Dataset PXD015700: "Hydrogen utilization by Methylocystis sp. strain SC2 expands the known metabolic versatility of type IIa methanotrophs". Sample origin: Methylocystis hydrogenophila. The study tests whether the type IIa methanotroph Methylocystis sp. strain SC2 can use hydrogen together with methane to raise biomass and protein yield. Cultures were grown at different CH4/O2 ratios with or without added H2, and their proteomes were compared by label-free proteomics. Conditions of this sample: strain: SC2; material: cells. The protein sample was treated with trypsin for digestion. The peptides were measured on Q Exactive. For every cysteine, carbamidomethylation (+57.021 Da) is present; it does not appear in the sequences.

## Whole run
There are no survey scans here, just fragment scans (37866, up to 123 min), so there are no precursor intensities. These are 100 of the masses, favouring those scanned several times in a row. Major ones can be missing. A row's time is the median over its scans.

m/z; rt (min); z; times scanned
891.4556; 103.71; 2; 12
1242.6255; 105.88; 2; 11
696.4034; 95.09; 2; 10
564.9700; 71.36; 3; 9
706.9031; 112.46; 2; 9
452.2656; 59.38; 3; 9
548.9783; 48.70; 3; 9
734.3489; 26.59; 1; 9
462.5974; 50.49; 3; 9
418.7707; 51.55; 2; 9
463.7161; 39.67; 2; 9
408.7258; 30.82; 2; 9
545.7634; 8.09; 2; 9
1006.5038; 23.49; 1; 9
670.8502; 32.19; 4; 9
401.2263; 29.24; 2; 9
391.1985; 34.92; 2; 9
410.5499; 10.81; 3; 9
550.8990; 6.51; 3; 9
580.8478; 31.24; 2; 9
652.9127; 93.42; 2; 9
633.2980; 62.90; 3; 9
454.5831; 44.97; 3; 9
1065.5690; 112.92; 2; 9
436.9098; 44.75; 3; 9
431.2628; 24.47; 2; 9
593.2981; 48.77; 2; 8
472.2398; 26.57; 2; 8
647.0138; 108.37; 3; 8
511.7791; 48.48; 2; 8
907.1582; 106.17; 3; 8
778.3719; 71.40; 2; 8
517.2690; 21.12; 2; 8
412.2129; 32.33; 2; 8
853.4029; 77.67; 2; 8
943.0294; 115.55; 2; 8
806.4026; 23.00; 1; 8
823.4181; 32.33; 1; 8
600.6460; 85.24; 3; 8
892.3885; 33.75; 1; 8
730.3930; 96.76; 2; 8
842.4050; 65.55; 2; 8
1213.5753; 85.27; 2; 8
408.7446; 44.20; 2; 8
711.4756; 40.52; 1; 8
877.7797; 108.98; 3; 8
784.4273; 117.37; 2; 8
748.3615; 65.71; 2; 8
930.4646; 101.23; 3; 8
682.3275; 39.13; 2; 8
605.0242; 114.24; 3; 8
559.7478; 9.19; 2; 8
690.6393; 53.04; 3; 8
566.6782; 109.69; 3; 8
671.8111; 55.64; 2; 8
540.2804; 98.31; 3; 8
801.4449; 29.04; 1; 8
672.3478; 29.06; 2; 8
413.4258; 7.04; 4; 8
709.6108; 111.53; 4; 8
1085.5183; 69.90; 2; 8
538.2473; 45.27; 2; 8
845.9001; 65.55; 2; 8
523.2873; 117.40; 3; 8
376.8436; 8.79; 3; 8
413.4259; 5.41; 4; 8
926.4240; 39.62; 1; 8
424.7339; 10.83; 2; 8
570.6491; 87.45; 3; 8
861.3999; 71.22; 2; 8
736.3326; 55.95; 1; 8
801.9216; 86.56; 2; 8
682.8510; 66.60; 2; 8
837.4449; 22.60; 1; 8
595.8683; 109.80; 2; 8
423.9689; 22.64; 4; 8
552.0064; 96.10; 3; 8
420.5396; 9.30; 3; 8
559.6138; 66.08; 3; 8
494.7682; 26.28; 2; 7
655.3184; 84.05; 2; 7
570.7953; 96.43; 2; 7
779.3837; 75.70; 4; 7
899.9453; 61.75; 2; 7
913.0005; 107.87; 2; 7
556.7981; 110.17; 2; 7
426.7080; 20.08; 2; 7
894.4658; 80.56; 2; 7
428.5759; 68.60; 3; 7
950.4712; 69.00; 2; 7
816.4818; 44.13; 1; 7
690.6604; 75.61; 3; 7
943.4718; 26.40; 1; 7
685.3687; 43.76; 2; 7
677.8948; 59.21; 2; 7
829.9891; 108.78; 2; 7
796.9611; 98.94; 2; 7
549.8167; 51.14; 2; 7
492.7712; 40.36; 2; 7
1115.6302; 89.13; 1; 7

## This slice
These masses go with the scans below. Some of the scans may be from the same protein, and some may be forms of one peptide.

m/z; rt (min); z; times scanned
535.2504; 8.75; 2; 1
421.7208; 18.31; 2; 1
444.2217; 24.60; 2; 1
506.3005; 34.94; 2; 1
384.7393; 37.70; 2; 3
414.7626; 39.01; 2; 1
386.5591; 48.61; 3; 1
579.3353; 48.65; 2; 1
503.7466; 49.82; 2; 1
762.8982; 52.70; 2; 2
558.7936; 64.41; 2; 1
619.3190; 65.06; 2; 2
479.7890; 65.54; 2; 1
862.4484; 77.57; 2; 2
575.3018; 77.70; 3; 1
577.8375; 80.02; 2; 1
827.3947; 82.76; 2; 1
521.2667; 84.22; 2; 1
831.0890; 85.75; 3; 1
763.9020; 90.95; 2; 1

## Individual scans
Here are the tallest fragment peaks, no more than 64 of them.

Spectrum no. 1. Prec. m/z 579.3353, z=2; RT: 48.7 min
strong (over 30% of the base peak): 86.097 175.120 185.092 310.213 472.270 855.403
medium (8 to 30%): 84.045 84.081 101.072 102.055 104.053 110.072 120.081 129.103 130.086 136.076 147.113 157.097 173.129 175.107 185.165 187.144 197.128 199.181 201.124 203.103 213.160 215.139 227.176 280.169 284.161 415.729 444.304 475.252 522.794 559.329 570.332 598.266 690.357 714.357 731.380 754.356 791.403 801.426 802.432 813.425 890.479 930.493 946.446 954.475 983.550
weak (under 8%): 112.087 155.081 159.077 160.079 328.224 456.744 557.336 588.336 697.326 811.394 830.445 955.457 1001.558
Possible identities:
1) LTLVGDDLRR (firm)
Source protein: DUF1311 domain-containing protein (F7D13_14895, A0ABX6EMU4, Methylocystis rosea)
Ion assignments: 86.10 Imm-L/I; 112.09 Imm-R-NH3; 175.12 y1; 187.14 a2; 197.13 b2-H2O; 215.14 b2; 310.21 b3-H2O; 328.22 b3; 415.73 y7^2; 444.30 y3; 472.27 y8^2; 522.79 y9^2; 559.33 y4; 570.33 prec-H2O^2; 714.36 b7; 731.38 y6; 813.43 y7-NH3; 830.45 y7; 983.55 b9

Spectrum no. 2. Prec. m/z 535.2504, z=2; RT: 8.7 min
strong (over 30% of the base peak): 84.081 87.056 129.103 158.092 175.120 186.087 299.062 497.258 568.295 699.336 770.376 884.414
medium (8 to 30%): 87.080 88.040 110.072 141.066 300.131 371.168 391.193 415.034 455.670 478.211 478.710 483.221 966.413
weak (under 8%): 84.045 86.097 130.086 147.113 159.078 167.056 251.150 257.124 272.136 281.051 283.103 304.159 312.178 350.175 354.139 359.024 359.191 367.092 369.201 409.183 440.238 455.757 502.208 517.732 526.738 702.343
Possible identities: unassigned

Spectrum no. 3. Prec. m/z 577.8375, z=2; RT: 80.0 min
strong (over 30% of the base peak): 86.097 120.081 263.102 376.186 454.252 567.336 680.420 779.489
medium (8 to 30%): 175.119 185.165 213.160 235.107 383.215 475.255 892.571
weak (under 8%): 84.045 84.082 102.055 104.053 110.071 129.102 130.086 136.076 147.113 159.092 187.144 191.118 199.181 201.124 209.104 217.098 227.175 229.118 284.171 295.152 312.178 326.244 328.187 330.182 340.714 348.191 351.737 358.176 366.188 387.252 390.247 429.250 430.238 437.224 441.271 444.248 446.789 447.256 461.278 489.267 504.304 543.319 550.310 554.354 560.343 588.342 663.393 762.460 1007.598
Possible identities:
1) FDLVLLAAHR (firm)
Source protein: DNA-directed RNA polymerase subunit omega (rpoZ, A0A3G8M6T9, Methylocystis rosea)
Ion assignments: 86.10 Imm-L/I; 110.07 Imm-H; 120.08 Imm-F; 175.12 y1; 185.17 internal LV-CO; 199.18 internal LL-CO; 201.12 internal DL-CO; 209.10 internal AH; 213.16 internal LV; 227.18 internal LL; 229.12 internal DL; 235.11 a2; 263.10 b2; 284.17 y5^2; 295.15 y2-NH3; 312.18 y2; 326.24 internal LVL; 328.19 internal DLV; 340.71 y6^2; 348.19 a3; 358.18 b3-H2O; 366.19 y3-NH3; 376.19 b3; 383.22 y3; 390.25 y7^2; 437.22 y4-NH3; 441.27 internal DLVL; 446.79 y8^2; 454.25 y4; 475.26 b4; 504.30 y9^2; 550.31 y5-NH3; 560.34 a5; 567.34 y5; 588.34 b5; 663.39 y6-NH3; 680.42 y6; 762.46 y7-NH3; 779.49 y7; 892.57 y8; 1007.60 y9

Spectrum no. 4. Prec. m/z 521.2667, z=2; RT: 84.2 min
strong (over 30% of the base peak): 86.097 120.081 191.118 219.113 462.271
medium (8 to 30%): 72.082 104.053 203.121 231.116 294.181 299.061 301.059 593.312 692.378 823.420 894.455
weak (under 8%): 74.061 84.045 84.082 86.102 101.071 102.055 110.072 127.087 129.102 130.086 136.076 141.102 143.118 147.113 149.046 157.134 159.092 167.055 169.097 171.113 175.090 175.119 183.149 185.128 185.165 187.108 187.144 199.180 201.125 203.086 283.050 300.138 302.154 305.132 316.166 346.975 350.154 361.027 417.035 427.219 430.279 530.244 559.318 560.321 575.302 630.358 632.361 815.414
Possible identities:
1) FAMVMPAFK (firm)
Source protein: Sulfide-quinone reductase (EHO51_14220, A0A3G8M718, Methylocystis rosea)
Ion assignments: 72.08 Imm-V; 84.08 Imm-K-NH3; 104.05 Imm-M; 120.08 Imm-F; 129.10 y1-H2O; 130.09 y1-NH3; 141.10 internal PA-CO; 147.11 y1; 169.10 internal PA; 175.09 internal AM-CO; 191.12 a2; 203.09 internal AM; 203.12 internal MV-CO; 219.11 b2; 231.12 internal MV; 294.18 y2; 300.14 internal MPA; 302.15 internal AMV; 316.17 internal PAF; 350.15 b3; 462.27 y4; 593.31 y5; 692.38 y6; 823.42 y7; 894.46 y8

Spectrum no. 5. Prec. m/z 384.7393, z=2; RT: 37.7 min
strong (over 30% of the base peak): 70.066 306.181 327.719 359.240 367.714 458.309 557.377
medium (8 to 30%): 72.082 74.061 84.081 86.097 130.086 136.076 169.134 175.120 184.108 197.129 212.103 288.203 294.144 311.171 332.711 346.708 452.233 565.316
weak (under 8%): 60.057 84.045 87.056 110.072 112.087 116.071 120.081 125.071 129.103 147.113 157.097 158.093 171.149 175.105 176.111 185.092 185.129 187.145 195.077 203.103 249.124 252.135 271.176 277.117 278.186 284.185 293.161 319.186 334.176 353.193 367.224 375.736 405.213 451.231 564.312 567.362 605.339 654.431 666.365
Possible identities:
1) NPVVALR (firm)
Source protein: DNA-directed RNA polymerase subunit omega (rpoZ, A0A3G8M6T9, Methylocystis rosea)
Ion assignments: 70.07 Imm-P; 72.08 Imm-V; 86.10 Imm-L/I; 87.06 a1; 112.09 Imm-R-NH3; 158.09 y1-NH3; 169.13 internal PV-CO; 175.12 y1; 184.11 a2; 185.13 internal AL; 195.08 b2-NH3; 197.13 internal PV; 212.10 b2; 271.18 y2-NH3; 288.20 y2; 293.16 b3-H2O; 294.14 b3-NH3; 311.17 b3; 327.72 y6^2; 359.24 y3; 375.74 prec-H2O^2; 458.31 y4; 557.38 y5; 654.43 y6

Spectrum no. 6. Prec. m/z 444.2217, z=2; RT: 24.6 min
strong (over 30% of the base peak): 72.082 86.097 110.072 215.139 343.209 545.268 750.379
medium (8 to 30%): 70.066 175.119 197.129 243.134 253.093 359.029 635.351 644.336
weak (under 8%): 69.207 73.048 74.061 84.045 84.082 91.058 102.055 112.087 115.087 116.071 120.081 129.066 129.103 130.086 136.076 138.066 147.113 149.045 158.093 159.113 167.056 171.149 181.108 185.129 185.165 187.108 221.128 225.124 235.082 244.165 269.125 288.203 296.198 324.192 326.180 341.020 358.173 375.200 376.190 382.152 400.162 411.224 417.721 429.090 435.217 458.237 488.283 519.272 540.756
Possible identities:
1) HDFGVNAK (good)
Source protein: DUF1499 domain-containing protein (F7D13_00225, A0ABX6ECA0, Methylocystis rosea)
Ion assignments: 72.08 Imm-V; 84.08 Imm-K-NH3; 110.07 Imm-H; 120.08 Imm-F; 129.10 y1-H2O; 130.09 y1-NH3; 147.11 y1; 235.08 b2-H2O; 253.09 b2; 382.15 b3-H2O; 400.16 b3; 435.22 prec-H2O^2; 488.28 y5; 635.35 y6; 750.38 y7

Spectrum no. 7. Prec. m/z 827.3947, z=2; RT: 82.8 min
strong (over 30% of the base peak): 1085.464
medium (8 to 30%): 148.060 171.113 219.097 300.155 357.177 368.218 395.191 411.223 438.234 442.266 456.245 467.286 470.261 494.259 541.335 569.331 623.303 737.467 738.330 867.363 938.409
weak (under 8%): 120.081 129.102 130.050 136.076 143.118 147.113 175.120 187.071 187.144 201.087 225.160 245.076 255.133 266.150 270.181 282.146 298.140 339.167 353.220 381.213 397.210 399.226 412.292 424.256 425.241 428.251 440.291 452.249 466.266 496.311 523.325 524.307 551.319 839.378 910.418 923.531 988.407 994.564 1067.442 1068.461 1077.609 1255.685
Possible identities:
1) GLEGLVPPAEVEDEAE (firm)
Source protein: DNA-directed RNA polymerase subunit omega (rpoZ, A0A3G8M6T9, Methylocystis rosea)
Ion assignments: 130.05 y1-H2O; 143.12 a2; 148.06 y1; 171.11 b2; 187.07 internal EG; 201.09 y2-H2O; 219.10 y2; 245.08 internal ED; 266.15 internal PPA; 270.18 internal GLV; 282.15 b3-H2O; 298.14 internal PAE; 300.16 b3; 339.17 b4-H2O; 357.18 b4; 395.19 internal PPAE; 397.21 internal PAEV; 399.23 internal EGLV; 442.27 a5; 452.25 b5-H2O; 470.26 b5; 494.26 internal PPAEV; 541.34 a6; 551.32 b6-H2O; 569.33 b6; 623.30 internal PPAEVE; 988.41 y9; 1085.46 y10

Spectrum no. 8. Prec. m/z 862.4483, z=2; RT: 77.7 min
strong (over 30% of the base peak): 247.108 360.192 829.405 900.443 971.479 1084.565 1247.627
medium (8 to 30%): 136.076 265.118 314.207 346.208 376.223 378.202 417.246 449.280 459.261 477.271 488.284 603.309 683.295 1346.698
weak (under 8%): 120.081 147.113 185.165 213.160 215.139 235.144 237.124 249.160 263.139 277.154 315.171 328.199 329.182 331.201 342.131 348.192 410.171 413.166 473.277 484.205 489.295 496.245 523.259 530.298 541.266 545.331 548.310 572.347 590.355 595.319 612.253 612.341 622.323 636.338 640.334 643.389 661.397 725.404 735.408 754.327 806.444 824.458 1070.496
Possible identities:
1) YTLVYLAAPEDAAQAK (firm)
Source protein: Lactoylglutathione lyase (F7D13_04515, A0ABX6EGV7, Methylocystis rosea)
Ion assignments: 136.08 Imm-Y; 147.11 y1; 185.17 internal LV-CO; 213.16 internal LV; 215.14 internal TL; 235.14 internal VY-CO; 237.12 a2; 247.11 b2-H2O; 249.16 internal YL-CO; 263.14 internal VY; 265.12 b2; 277.15 internal YL; 314.21 internal TLV; 328.20 y3-H2O; 329.18 y3-NH3; 342.13 internal PED; 346.21 y3; 348.19 internal YLA; 360.19 b3-H2O; 376.22 internal LVY; 378.20 b3; 413.17 internal APED; 417.25 y4; 449.28 a4; 459.26 b4-H2O; 477.27 b4; 484.21 internal PEDAA; 488.28 y5; 603.31 y6; 612.34 a5; 622.32 b5-H2O; 640.33 b5; 735.41 b6-H2O; 806.44 b7-H2O; 824.46 b7; 829.41 y8; 900.44 y9; 971.48 y10; 1084.57 y11; 1247.63 y12; 1346.70 y13

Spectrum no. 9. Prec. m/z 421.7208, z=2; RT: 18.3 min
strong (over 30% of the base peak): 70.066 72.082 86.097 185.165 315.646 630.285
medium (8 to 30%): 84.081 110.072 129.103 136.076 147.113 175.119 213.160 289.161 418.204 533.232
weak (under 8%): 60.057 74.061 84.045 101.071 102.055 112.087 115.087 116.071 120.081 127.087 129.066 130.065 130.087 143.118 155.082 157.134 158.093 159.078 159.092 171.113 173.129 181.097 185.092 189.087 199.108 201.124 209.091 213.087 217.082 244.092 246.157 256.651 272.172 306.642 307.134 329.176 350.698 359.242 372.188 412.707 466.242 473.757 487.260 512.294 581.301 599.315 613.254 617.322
Possible identities:
1) VLPDENR (good)
Source protein: Sulfide-quinone reductase (EHO51_14220, A0A3G8M718, Methylocystis rosea)
Ion assignments: 70.07 Imm-P; 72.08 Imm-V; 84.05 Imm-E-H2O; 86.10 Imm-L/I; 102.06 Imm-E; 112.09 Imm-R-NH3; 158.09 y1-NH3; 175.12 y1; 185.09 internal PD-CO; 185.17 a2; 213.09 internal PD; 213.16 b2; 244.09 internal EN; 289.16 y2; 306.64 y5-H2O^2; 307.13 y5-NH3^2; 315.65 y5^2; 372.19 y6^2; 418.20 y3; 533.23 y4; 613.25 y5-NH3; 630.29 y5

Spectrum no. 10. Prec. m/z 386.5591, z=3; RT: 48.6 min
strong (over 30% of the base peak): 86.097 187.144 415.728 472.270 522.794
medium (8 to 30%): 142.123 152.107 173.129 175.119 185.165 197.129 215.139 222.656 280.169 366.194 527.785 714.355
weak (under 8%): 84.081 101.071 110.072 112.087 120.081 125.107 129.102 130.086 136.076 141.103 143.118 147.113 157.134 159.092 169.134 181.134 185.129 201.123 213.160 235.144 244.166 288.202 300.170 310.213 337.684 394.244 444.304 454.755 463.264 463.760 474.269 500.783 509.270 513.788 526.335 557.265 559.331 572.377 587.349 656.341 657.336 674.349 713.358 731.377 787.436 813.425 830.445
Same neutral mass as scan 1, in a different charge state and at about the same time. The peaks in common include scan 1's y1, y3, y4, y6, y7, y7^2, y8^2 and y9^2.
Possible identities:
1) LTLVGDDLRR (firm)
Source protein: DUF1311 domain-containing protein (F7D13_14895, A0ABX6EMU4, Methylocystis rosea)
Ion assignments: 86.10 Imm-L/I; 112.09 Imm-R-NH3; 175.12 y1; 185.17 internal LV-CO; 187.14 a2; 197.13 b2-H2O; 213.16 internal LV; 215.14 b2; 222.66 y3^2; 280.17 y4^2; 310.21 b3-H2O; 337.68 y5^2; 366.19 y6^2; 415.73 y7^2; 444.30 y3; 463.26 y8-H2O^2; 463.76 y8-NH3^2; 472.27 y8^2; 513.79 y9-H2O^2; 522.79 y9^2; 559.33 y4; 656.34 y5-H2O; 657.34 y5-NH3; 731.38 y6; 813.43 y7-NH3; 830.45 y7

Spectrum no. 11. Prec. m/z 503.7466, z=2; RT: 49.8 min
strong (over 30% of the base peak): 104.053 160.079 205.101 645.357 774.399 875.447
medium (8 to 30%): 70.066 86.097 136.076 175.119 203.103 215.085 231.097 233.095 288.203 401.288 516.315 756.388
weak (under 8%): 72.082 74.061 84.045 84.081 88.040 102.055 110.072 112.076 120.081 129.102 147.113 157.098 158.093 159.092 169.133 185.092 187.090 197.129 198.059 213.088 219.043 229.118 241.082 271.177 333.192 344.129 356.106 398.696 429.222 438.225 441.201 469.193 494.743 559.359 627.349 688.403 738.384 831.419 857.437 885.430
Possible identities:
1) MTEEDLLR (firm)
Source protein: DNA-directed RNA polymerase subunit omega (rpoZ, A0A3G8M6T9, Methylocystis rosea)
Ion assignments: 74.06 Imm-T; 84.05 Imm-E-H2O; 86.10 Imm-L/I; 88.04 Imm-D; 102.06 Imm-E; 104.05 Imm-M; 158.09 y1-NH3; 175.12 y1; 203.10 internal TE-CO; 205.10 a2; 213.09 internal TE-H2O; 215.09 b2-H2O; 229.12 internal DL; 231.10 internal TE; 233.10 b2; 271.18 y2-NH3; 288.20 y2; 344.13 b3-H2O; 401.29 y3; 429.22 y7-H2O^2; 438.23 y7^2; 494.74 prec-H2O^2; 516.32 y4; 627.35 y5-H2O; 645.36 y5; 756.39 y6-H2O; 774.40 y6; 857.44 y7-H2O; 875.45 y7

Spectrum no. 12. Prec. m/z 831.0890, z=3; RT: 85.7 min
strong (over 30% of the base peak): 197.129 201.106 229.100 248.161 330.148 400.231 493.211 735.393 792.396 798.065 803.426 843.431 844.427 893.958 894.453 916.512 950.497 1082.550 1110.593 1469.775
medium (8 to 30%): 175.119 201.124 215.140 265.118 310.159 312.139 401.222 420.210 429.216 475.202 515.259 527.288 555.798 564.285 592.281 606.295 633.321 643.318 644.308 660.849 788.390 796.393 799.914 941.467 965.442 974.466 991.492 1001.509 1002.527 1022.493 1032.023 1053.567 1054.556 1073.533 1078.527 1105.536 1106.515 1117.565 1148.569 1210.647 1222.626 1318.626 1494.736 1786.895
Possible identities:
1) VPMTYITSEPYVGHLGLGGVGDTK (firm)
Source protein: Sulfide-quinone reductase (EHO51_14220, A0A3G8M718, Methylocystis rosea)
Ion assignments: 197.13 b2; 201.11 internal PM-CO; 215.14 internal IT; 229.10 internal PM; 248.16 y2; 265.12 internal TY; 310.16 b3-H2O; 312.14 internal PMT-H2O; 330.15 internal PMT; 401.22 a4; 420.21 y4; 429.22 b4; 493.21 internal PMTY; 527.29 y11^2; 555.80 y12^2; 564.29 a5; 592.28 b5; 606.30 internal PMTYI; 633.32 y7; 735.39 y15^2; 798.07 y23^3; 799.91 y16^2; 803.43 y9; 843.43 y17^2; 893.96 y18^2; 894.45 y18^2 iso1; 916.51 y10; 950.50 y19^2; 1022.49 b9; 1032.02 y20^2; 1053.57 y11; 1082.55 y21^2; 1110.59 y12; 1469.78 y15; 1786.90 y18

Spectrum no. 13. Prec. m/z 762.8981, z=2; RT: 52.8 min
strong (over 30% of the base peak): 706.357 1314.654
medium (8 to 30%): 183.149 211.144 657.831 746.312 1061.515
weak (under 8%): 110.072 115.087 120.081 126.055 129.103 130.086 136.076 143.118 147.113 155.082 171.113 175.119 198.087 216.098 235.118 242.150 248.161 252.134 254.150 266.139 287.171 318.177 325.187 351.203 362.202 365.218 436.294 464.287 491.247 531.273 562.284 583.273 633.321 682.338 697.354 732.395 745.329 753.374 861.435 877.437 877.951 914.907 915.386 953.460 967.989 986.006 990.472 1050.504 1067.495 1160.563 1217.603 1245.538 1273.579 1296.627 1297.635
Possible identities:
1) LPPGVVEEAAAENTK (firm)
Source protein: DUF1311 domain-containing protein (F7D13_14895, A0ABX6EMU4, Methylocystis rosea)
Ion assignments: 129.10 y1-H2O; 130.09 y1-NH3; 147.11 y1; 155.08 internal PG; 183.15 a2; 198.09 internal NT-H2O; 211.14 b2; 216.10 internal NT; 248.16 y2; 252.13 internal PPG; 254.15 internal PGV; 351.20 internal PPGV; 362.20 y3; 365.22 b4; 436.29 a5; 464.29 b5; 491.25 y4; 562.28 y5; 633.32 y6; 657.83 y13^2; 697.35 y14-H2O^2; 706.36 y14^2; 1061.52 y10; 1217.60 y12; 1297.64 y13-NH3; 1314.65 y13

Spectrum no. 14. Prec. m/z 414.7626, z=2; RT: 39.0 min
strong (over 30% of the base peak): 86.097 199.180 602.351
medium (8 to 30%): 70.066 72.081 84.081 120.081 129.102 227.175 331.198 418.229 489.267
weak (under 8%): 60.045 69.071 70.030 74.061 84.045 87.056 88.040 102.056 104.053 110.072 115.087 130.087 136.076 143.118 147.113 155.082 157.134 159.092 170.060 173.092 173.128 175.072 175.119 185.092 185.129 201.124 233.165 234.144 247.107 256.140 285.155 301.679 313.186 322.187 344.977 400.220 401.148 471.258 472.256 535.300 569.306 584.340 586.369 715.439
Possible identities:
1) LIIASPSK (firm)
Source protein: ATP phosphoribosyltransferase (EHO51_09630, A0A3G8MCN2, Methylocystis rosea)
Ion assignments: 60.05 Imm-S; 70.07 Imm-P; 84.08 Imm-K-NH3; 86.10 Imm-L/I; 129.10 y1-H2O; 130.09 y1-NH3; 147.11 y1; 157.13 internal IA-CO; 185.09 internal SP; 185.13 internal IA; 199.18 a2; 227.18 b2; 234.14 y2; 301.68 y6^2; 313.19 y3-H2O; 331.20 y3; 400.22 y4-H2O; 418.23 y4; 471.26 y5-H2O; 489.27 y5; 584.34 y6-H2O; 602.35 y6; 715.44 y7

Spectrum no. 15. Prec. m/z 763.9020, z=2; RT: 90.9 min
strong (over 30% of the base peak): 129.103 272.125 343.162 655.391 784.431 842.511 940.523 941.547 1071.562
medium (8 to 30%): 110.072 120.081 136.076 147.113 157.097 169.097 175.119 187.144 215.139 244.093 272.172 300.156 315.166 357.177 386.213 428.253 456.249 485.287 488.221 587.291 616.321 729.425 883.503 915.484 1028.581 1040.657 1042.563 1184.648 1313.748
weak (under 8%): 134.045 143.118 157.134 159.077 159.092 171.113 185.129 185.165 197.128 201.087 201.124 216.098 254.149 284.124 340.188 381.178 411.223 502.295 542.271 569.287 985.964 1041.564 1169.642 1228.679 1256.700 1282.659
Possible identities:
1) GVDALMGVEGLVNPR (firm)
Source protein: Sulfide-quinone reductase (EHO51_14220, A0A3G8M718, Methylocystis rosea)
Ion assignments: 129.10 a2; 143.12 internal GL-CO; 157.10 b2; 157.13 internal AL-CO; 171.11 internal GL; 175.12 y1; 185.13 internal AL; 272.13 b3; 272.17 y2; 300.16 internal DAL; 315.17 a4; 343.16 b4; 386.21 y3; 428.25 a5; 456.25 b5; 485.29 y4; 587.29 b6; 655.39 y6; 784.43 y7; 883.50 y8; 940.52 y9; 1071.56 y10; 1184.65 y11

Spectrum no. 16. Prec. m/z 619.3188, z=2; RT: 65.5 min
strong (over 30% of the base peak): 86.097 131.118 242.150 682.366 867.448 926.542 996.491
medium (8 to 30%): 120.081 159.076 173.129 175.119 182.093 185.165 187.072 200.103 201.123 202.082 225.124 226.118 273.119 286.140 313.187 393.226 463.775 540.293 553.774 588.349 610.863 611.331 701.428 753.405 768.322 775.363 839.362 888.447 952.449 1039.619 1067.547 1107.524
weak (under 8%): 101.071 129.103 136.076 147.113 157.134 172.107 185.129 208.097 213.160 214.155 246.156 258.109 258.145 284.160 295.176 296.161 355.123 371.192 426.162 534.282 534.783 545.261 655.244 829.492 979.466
Possible identities:
1) LQENAAAFFAR (firm)
Source protein: ATP phosphoribosyltransferase (EHO51_09630, A0A3G8MCN2, Methylocystis rosea)
Ion assignments: 86.10 Imm-L/I; 101.07 Imm-Q; 120.08 Imm-F; 175.12 y1; 214.16 a2; 225.12 b2-NH3; 242.15 b2; 246.16 y2; 258.11 internal QE; 371.19 b3; 393.23 y3; 540.29 y4; 553.77 y10-H2O^2; 611.33 y5; 682.37 y6; 753.41 y7; 867.45 y8; 979.47 y9-NH3; 996.49 y9; 1107.52 y10-NH3

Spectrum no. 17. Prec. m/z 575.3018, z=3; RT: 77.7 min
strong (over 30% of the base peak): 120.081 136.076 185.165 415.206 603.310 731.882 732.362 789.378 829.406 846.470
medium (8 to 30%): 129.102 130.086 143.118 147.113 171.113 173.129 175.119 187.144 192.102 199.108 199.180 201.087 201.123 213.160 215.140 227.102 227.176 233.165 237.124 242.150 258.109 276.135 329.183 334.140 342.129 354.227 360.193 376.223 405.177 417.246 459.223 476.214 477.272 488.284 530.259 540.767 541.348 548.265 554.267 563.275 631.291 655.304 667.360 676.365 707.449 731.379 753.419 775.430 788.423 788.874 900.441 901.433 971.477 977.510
The same neutral mass as scan 8, at another charge and at about the same time. Shared peaks include that scan's b4, y1, y4, y5, y6, y8, y9 and y10.
Possible identities:
1) YTLVYLAAPEDAAQAK (firm)
Source protein: Lactoylglutathione lyase (F7D13_04515, A0ABX6EGV7, Methylocystis rosea)
Ion assignments: 129.10 y1-H2O; 130.09 y1-NH3; 136.08 Imm-Y; 147.11 y1; 201.12 y2-NH3; 237.12 a2; 258.11 internal DAA; 329.18 y3-NH3; 342.13 internal PED; 360.19 b3-H2O; 376.22 internal LVY; 415.21 y8^2; 417.25 y4; 477.27 b4; 488.28 y5; 603.31 y6; 753.42 b6; 829.41 y8; 900.44 y9; 971.48 y10

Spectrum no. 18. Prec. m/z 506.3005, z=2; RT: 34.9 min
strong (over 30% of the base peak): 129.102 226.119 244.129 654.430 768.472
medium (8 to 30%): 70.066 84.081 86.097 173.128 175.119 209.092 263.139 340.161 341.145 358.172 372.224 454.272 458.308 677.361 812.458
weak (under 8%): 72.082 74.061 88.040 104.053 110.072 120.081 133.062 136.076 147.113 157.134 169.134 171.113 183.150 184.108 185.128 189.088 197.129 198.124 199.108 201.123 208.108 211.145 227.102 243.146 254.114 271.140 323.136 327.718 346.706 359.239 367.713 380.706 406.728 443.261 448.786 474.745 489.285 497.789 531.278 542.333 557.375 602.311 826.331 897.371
Relative to scan 5, the neutral mass is about 243.12 Da heavier. Recurring here: scan 5's y1, y3, y4, y5, y6 and y6^2.
Possible identities:
1) DKNPVVALR (firm)
Source protein: DNA-directed RNA polymerase subunit omega (rpoZ, A0A3G8M6T9, Methylocystis rosea)
Ion assignments: 70.07 Imm-P; 72.08 Imm-V; 84.08 Imm-K-NH3; 86.10 Imm-L/I; 88.04 a1; 157.13 internal AL-CO; 169.13 internal PV-CO; 171.11 internal VA; 175.12 y1; 185.13 internal AL; 197.13 internal PV; 226.12 b2-H2O; 227.10 b2-NH3; 243.15 internal KN; 244.13 b2; 327.72 y6^2; 340.16 b3-H2O; 341.15 b3-NH3; 358.17 b3; 359.24 y3; 448.79 y8^2; 458.31 y4; 497.79 prec-NH3^2; 557.38 y5; 654.43 y6; 768.47 y7

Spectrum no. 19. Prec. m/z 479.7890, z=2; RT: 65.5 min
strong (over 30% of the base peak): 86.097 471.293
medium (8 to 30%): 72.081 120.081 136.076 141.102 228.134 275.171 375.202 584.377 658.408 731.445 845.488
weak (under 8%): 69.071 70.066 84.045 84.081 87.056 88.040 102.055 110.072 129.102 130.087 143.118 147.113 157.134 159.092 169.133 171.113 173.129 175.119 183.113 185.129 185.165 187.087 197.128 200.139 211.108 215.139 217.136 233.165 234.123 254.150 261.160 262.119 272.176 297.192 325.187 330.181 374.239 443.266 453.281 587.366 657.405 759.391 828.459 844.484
Possible identities:
1) INFIPVGAK (firm)
Source protein: Sulfide-quinone reductase (EHO51_14220, A0A3G8M718, Methylocystis rosea)
Ion assignments: 70.07 Imm-P; 72.08 Imm-V; 84.08 Imm-K-NH3; 86.10 Imm-L/I; 87.06 Imm-N; 120.08 Imm-F; 129.10 y1-H2O; 130.09 y1-NH3; 147.11 y1; 169.13 internal PV-CO; 197.13 internal PV; 200.14 a2; 211.11 b2-NH3; 228.13 b2; 233.17 internal FI-CO; 234.12 internal NF-CO; 254.15 internal PVG; 261.16 internal FI; 262.12 internal NF; 275.17 y3; 325.19 internal PVGA; 374.24 y4; 375.20 b3; 471.29 y5; 584.38 y6; 731.45 y7; 828.46 y8-NH3; 845.49 y8

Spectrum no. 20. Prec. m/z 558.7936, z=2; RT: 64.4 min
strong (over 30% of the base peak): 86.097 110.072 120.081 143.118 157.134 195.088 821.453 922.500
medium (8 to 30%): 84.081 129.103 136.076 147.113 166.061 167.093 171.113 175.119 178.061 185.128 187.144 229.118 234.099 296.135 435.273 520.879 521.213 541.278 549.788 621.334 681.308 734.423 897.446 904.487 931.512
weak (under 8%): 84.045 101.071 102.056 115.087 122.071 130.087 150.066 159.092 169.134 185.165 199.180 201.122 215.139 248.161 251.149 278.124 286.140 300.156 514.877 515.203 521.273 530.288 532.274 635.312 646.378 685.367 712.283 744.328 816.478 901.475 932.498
Possible identities: no peptide assigned

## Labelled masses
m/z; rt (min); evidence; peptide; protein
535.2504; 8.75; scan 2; unknown; -
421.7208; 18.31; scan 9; VLPDENR; Sulfide-quinone reductase (A0A3G8M718)
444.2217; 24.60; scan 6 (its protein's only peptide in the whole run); HDFGVNAK; DUF1499 domain-containing protein (A0ABX6ECA0) (rests on one peptide)
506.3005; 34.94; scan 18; DKNPVVALR; rpoZ
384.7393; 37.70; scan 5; NPVVALR; rpoZ
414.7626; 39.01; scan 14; LIIASPSK; ATP phosphoribosyltransferase (A0A3G8MCN2)
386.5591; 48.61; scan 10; LTLVGDDLRR; DUF1311 domain-containing protein (A0ABX6EMU4)
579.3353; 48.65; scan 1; LTLVGDDLRR; DUF1311 domain-containing protein (A0ABX6EMU4)
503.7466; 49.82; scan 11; MTEEDLLR; rpoZ
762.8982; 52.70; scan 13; LPPGVVEEAAAENTK; DUF1311 domain-containing protein (A0ABX6EMU4)
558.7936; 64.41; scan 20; unknown; -
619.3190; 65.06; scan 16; LQENAAAFFAR; ATP phosphoribosyltransferase (A0A3G8MCN2)
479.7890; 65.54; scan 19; INFIPVGAK; Sulfide-quinone reductase (A0A3G8M718)
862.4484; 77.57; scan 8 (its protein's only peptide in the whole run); YTLVYLAAPEDAAQAK; Lactoylglutathione lyase (A0ABX6EGV7) (rests on one peptide)
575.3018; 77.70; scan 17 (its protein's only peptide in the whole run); YTLVYLAAPEDAAQAK; Lactoylglutathione lyase (A0ABX6EGV7) (rests on one peptide)
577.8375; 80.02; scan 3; FDLVLLAAHR; rpoZ
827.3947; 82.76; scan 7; GLEGLVPPAEVEDEAE; rpoZ
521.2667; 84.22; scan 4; FAMVMPAFK; Sulfide-quinone reductase (A0A3G8M718)
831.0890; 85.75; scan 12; VPMTYITSEPYVGHLGLGGVGDTK; Sulfide-quinone reductase (A0A3G8M718)
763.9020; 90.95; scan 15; GVDALMGVEGLVNPR; Sulfide-quinone reductase (A0A3G8M718)

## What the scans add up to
- Scans 1, 10 and 13: 2 peptides of DUF1311 domain-containing protein (F7D13_14895, A0ABX6EMU4, Methylocystis rosea). These scans cover residues 107-116 and 282-296 of its 301 residues.
- Scans 3, 5, 7, 11 and 18: 5 peptides of DNA-directed RNA polymerase subunit omega (rpoZ, A0A3G8M6T9, Methylocystis rosea). These scans cover residues 17-26, 43-51 and 105-128 of its 128 residues.
- Scans 4, 9, 12, 15 and 19: 5 peptides of Sulfide-quinone reductase (EHO51_14220, A0A3G8M718, Methylocystis rosea). These scans cover residues 71-79, 81-87, 184-207 and 256-279 of its 427 residues.
- Scans 14 and 16: 2 peptides of ATP phosphoribosyltransferase (EHO51_09630, A0A3G8MCN2, Methylocystis rosea). These scans cover residues 7-14 and 17-27 of its 323 residues.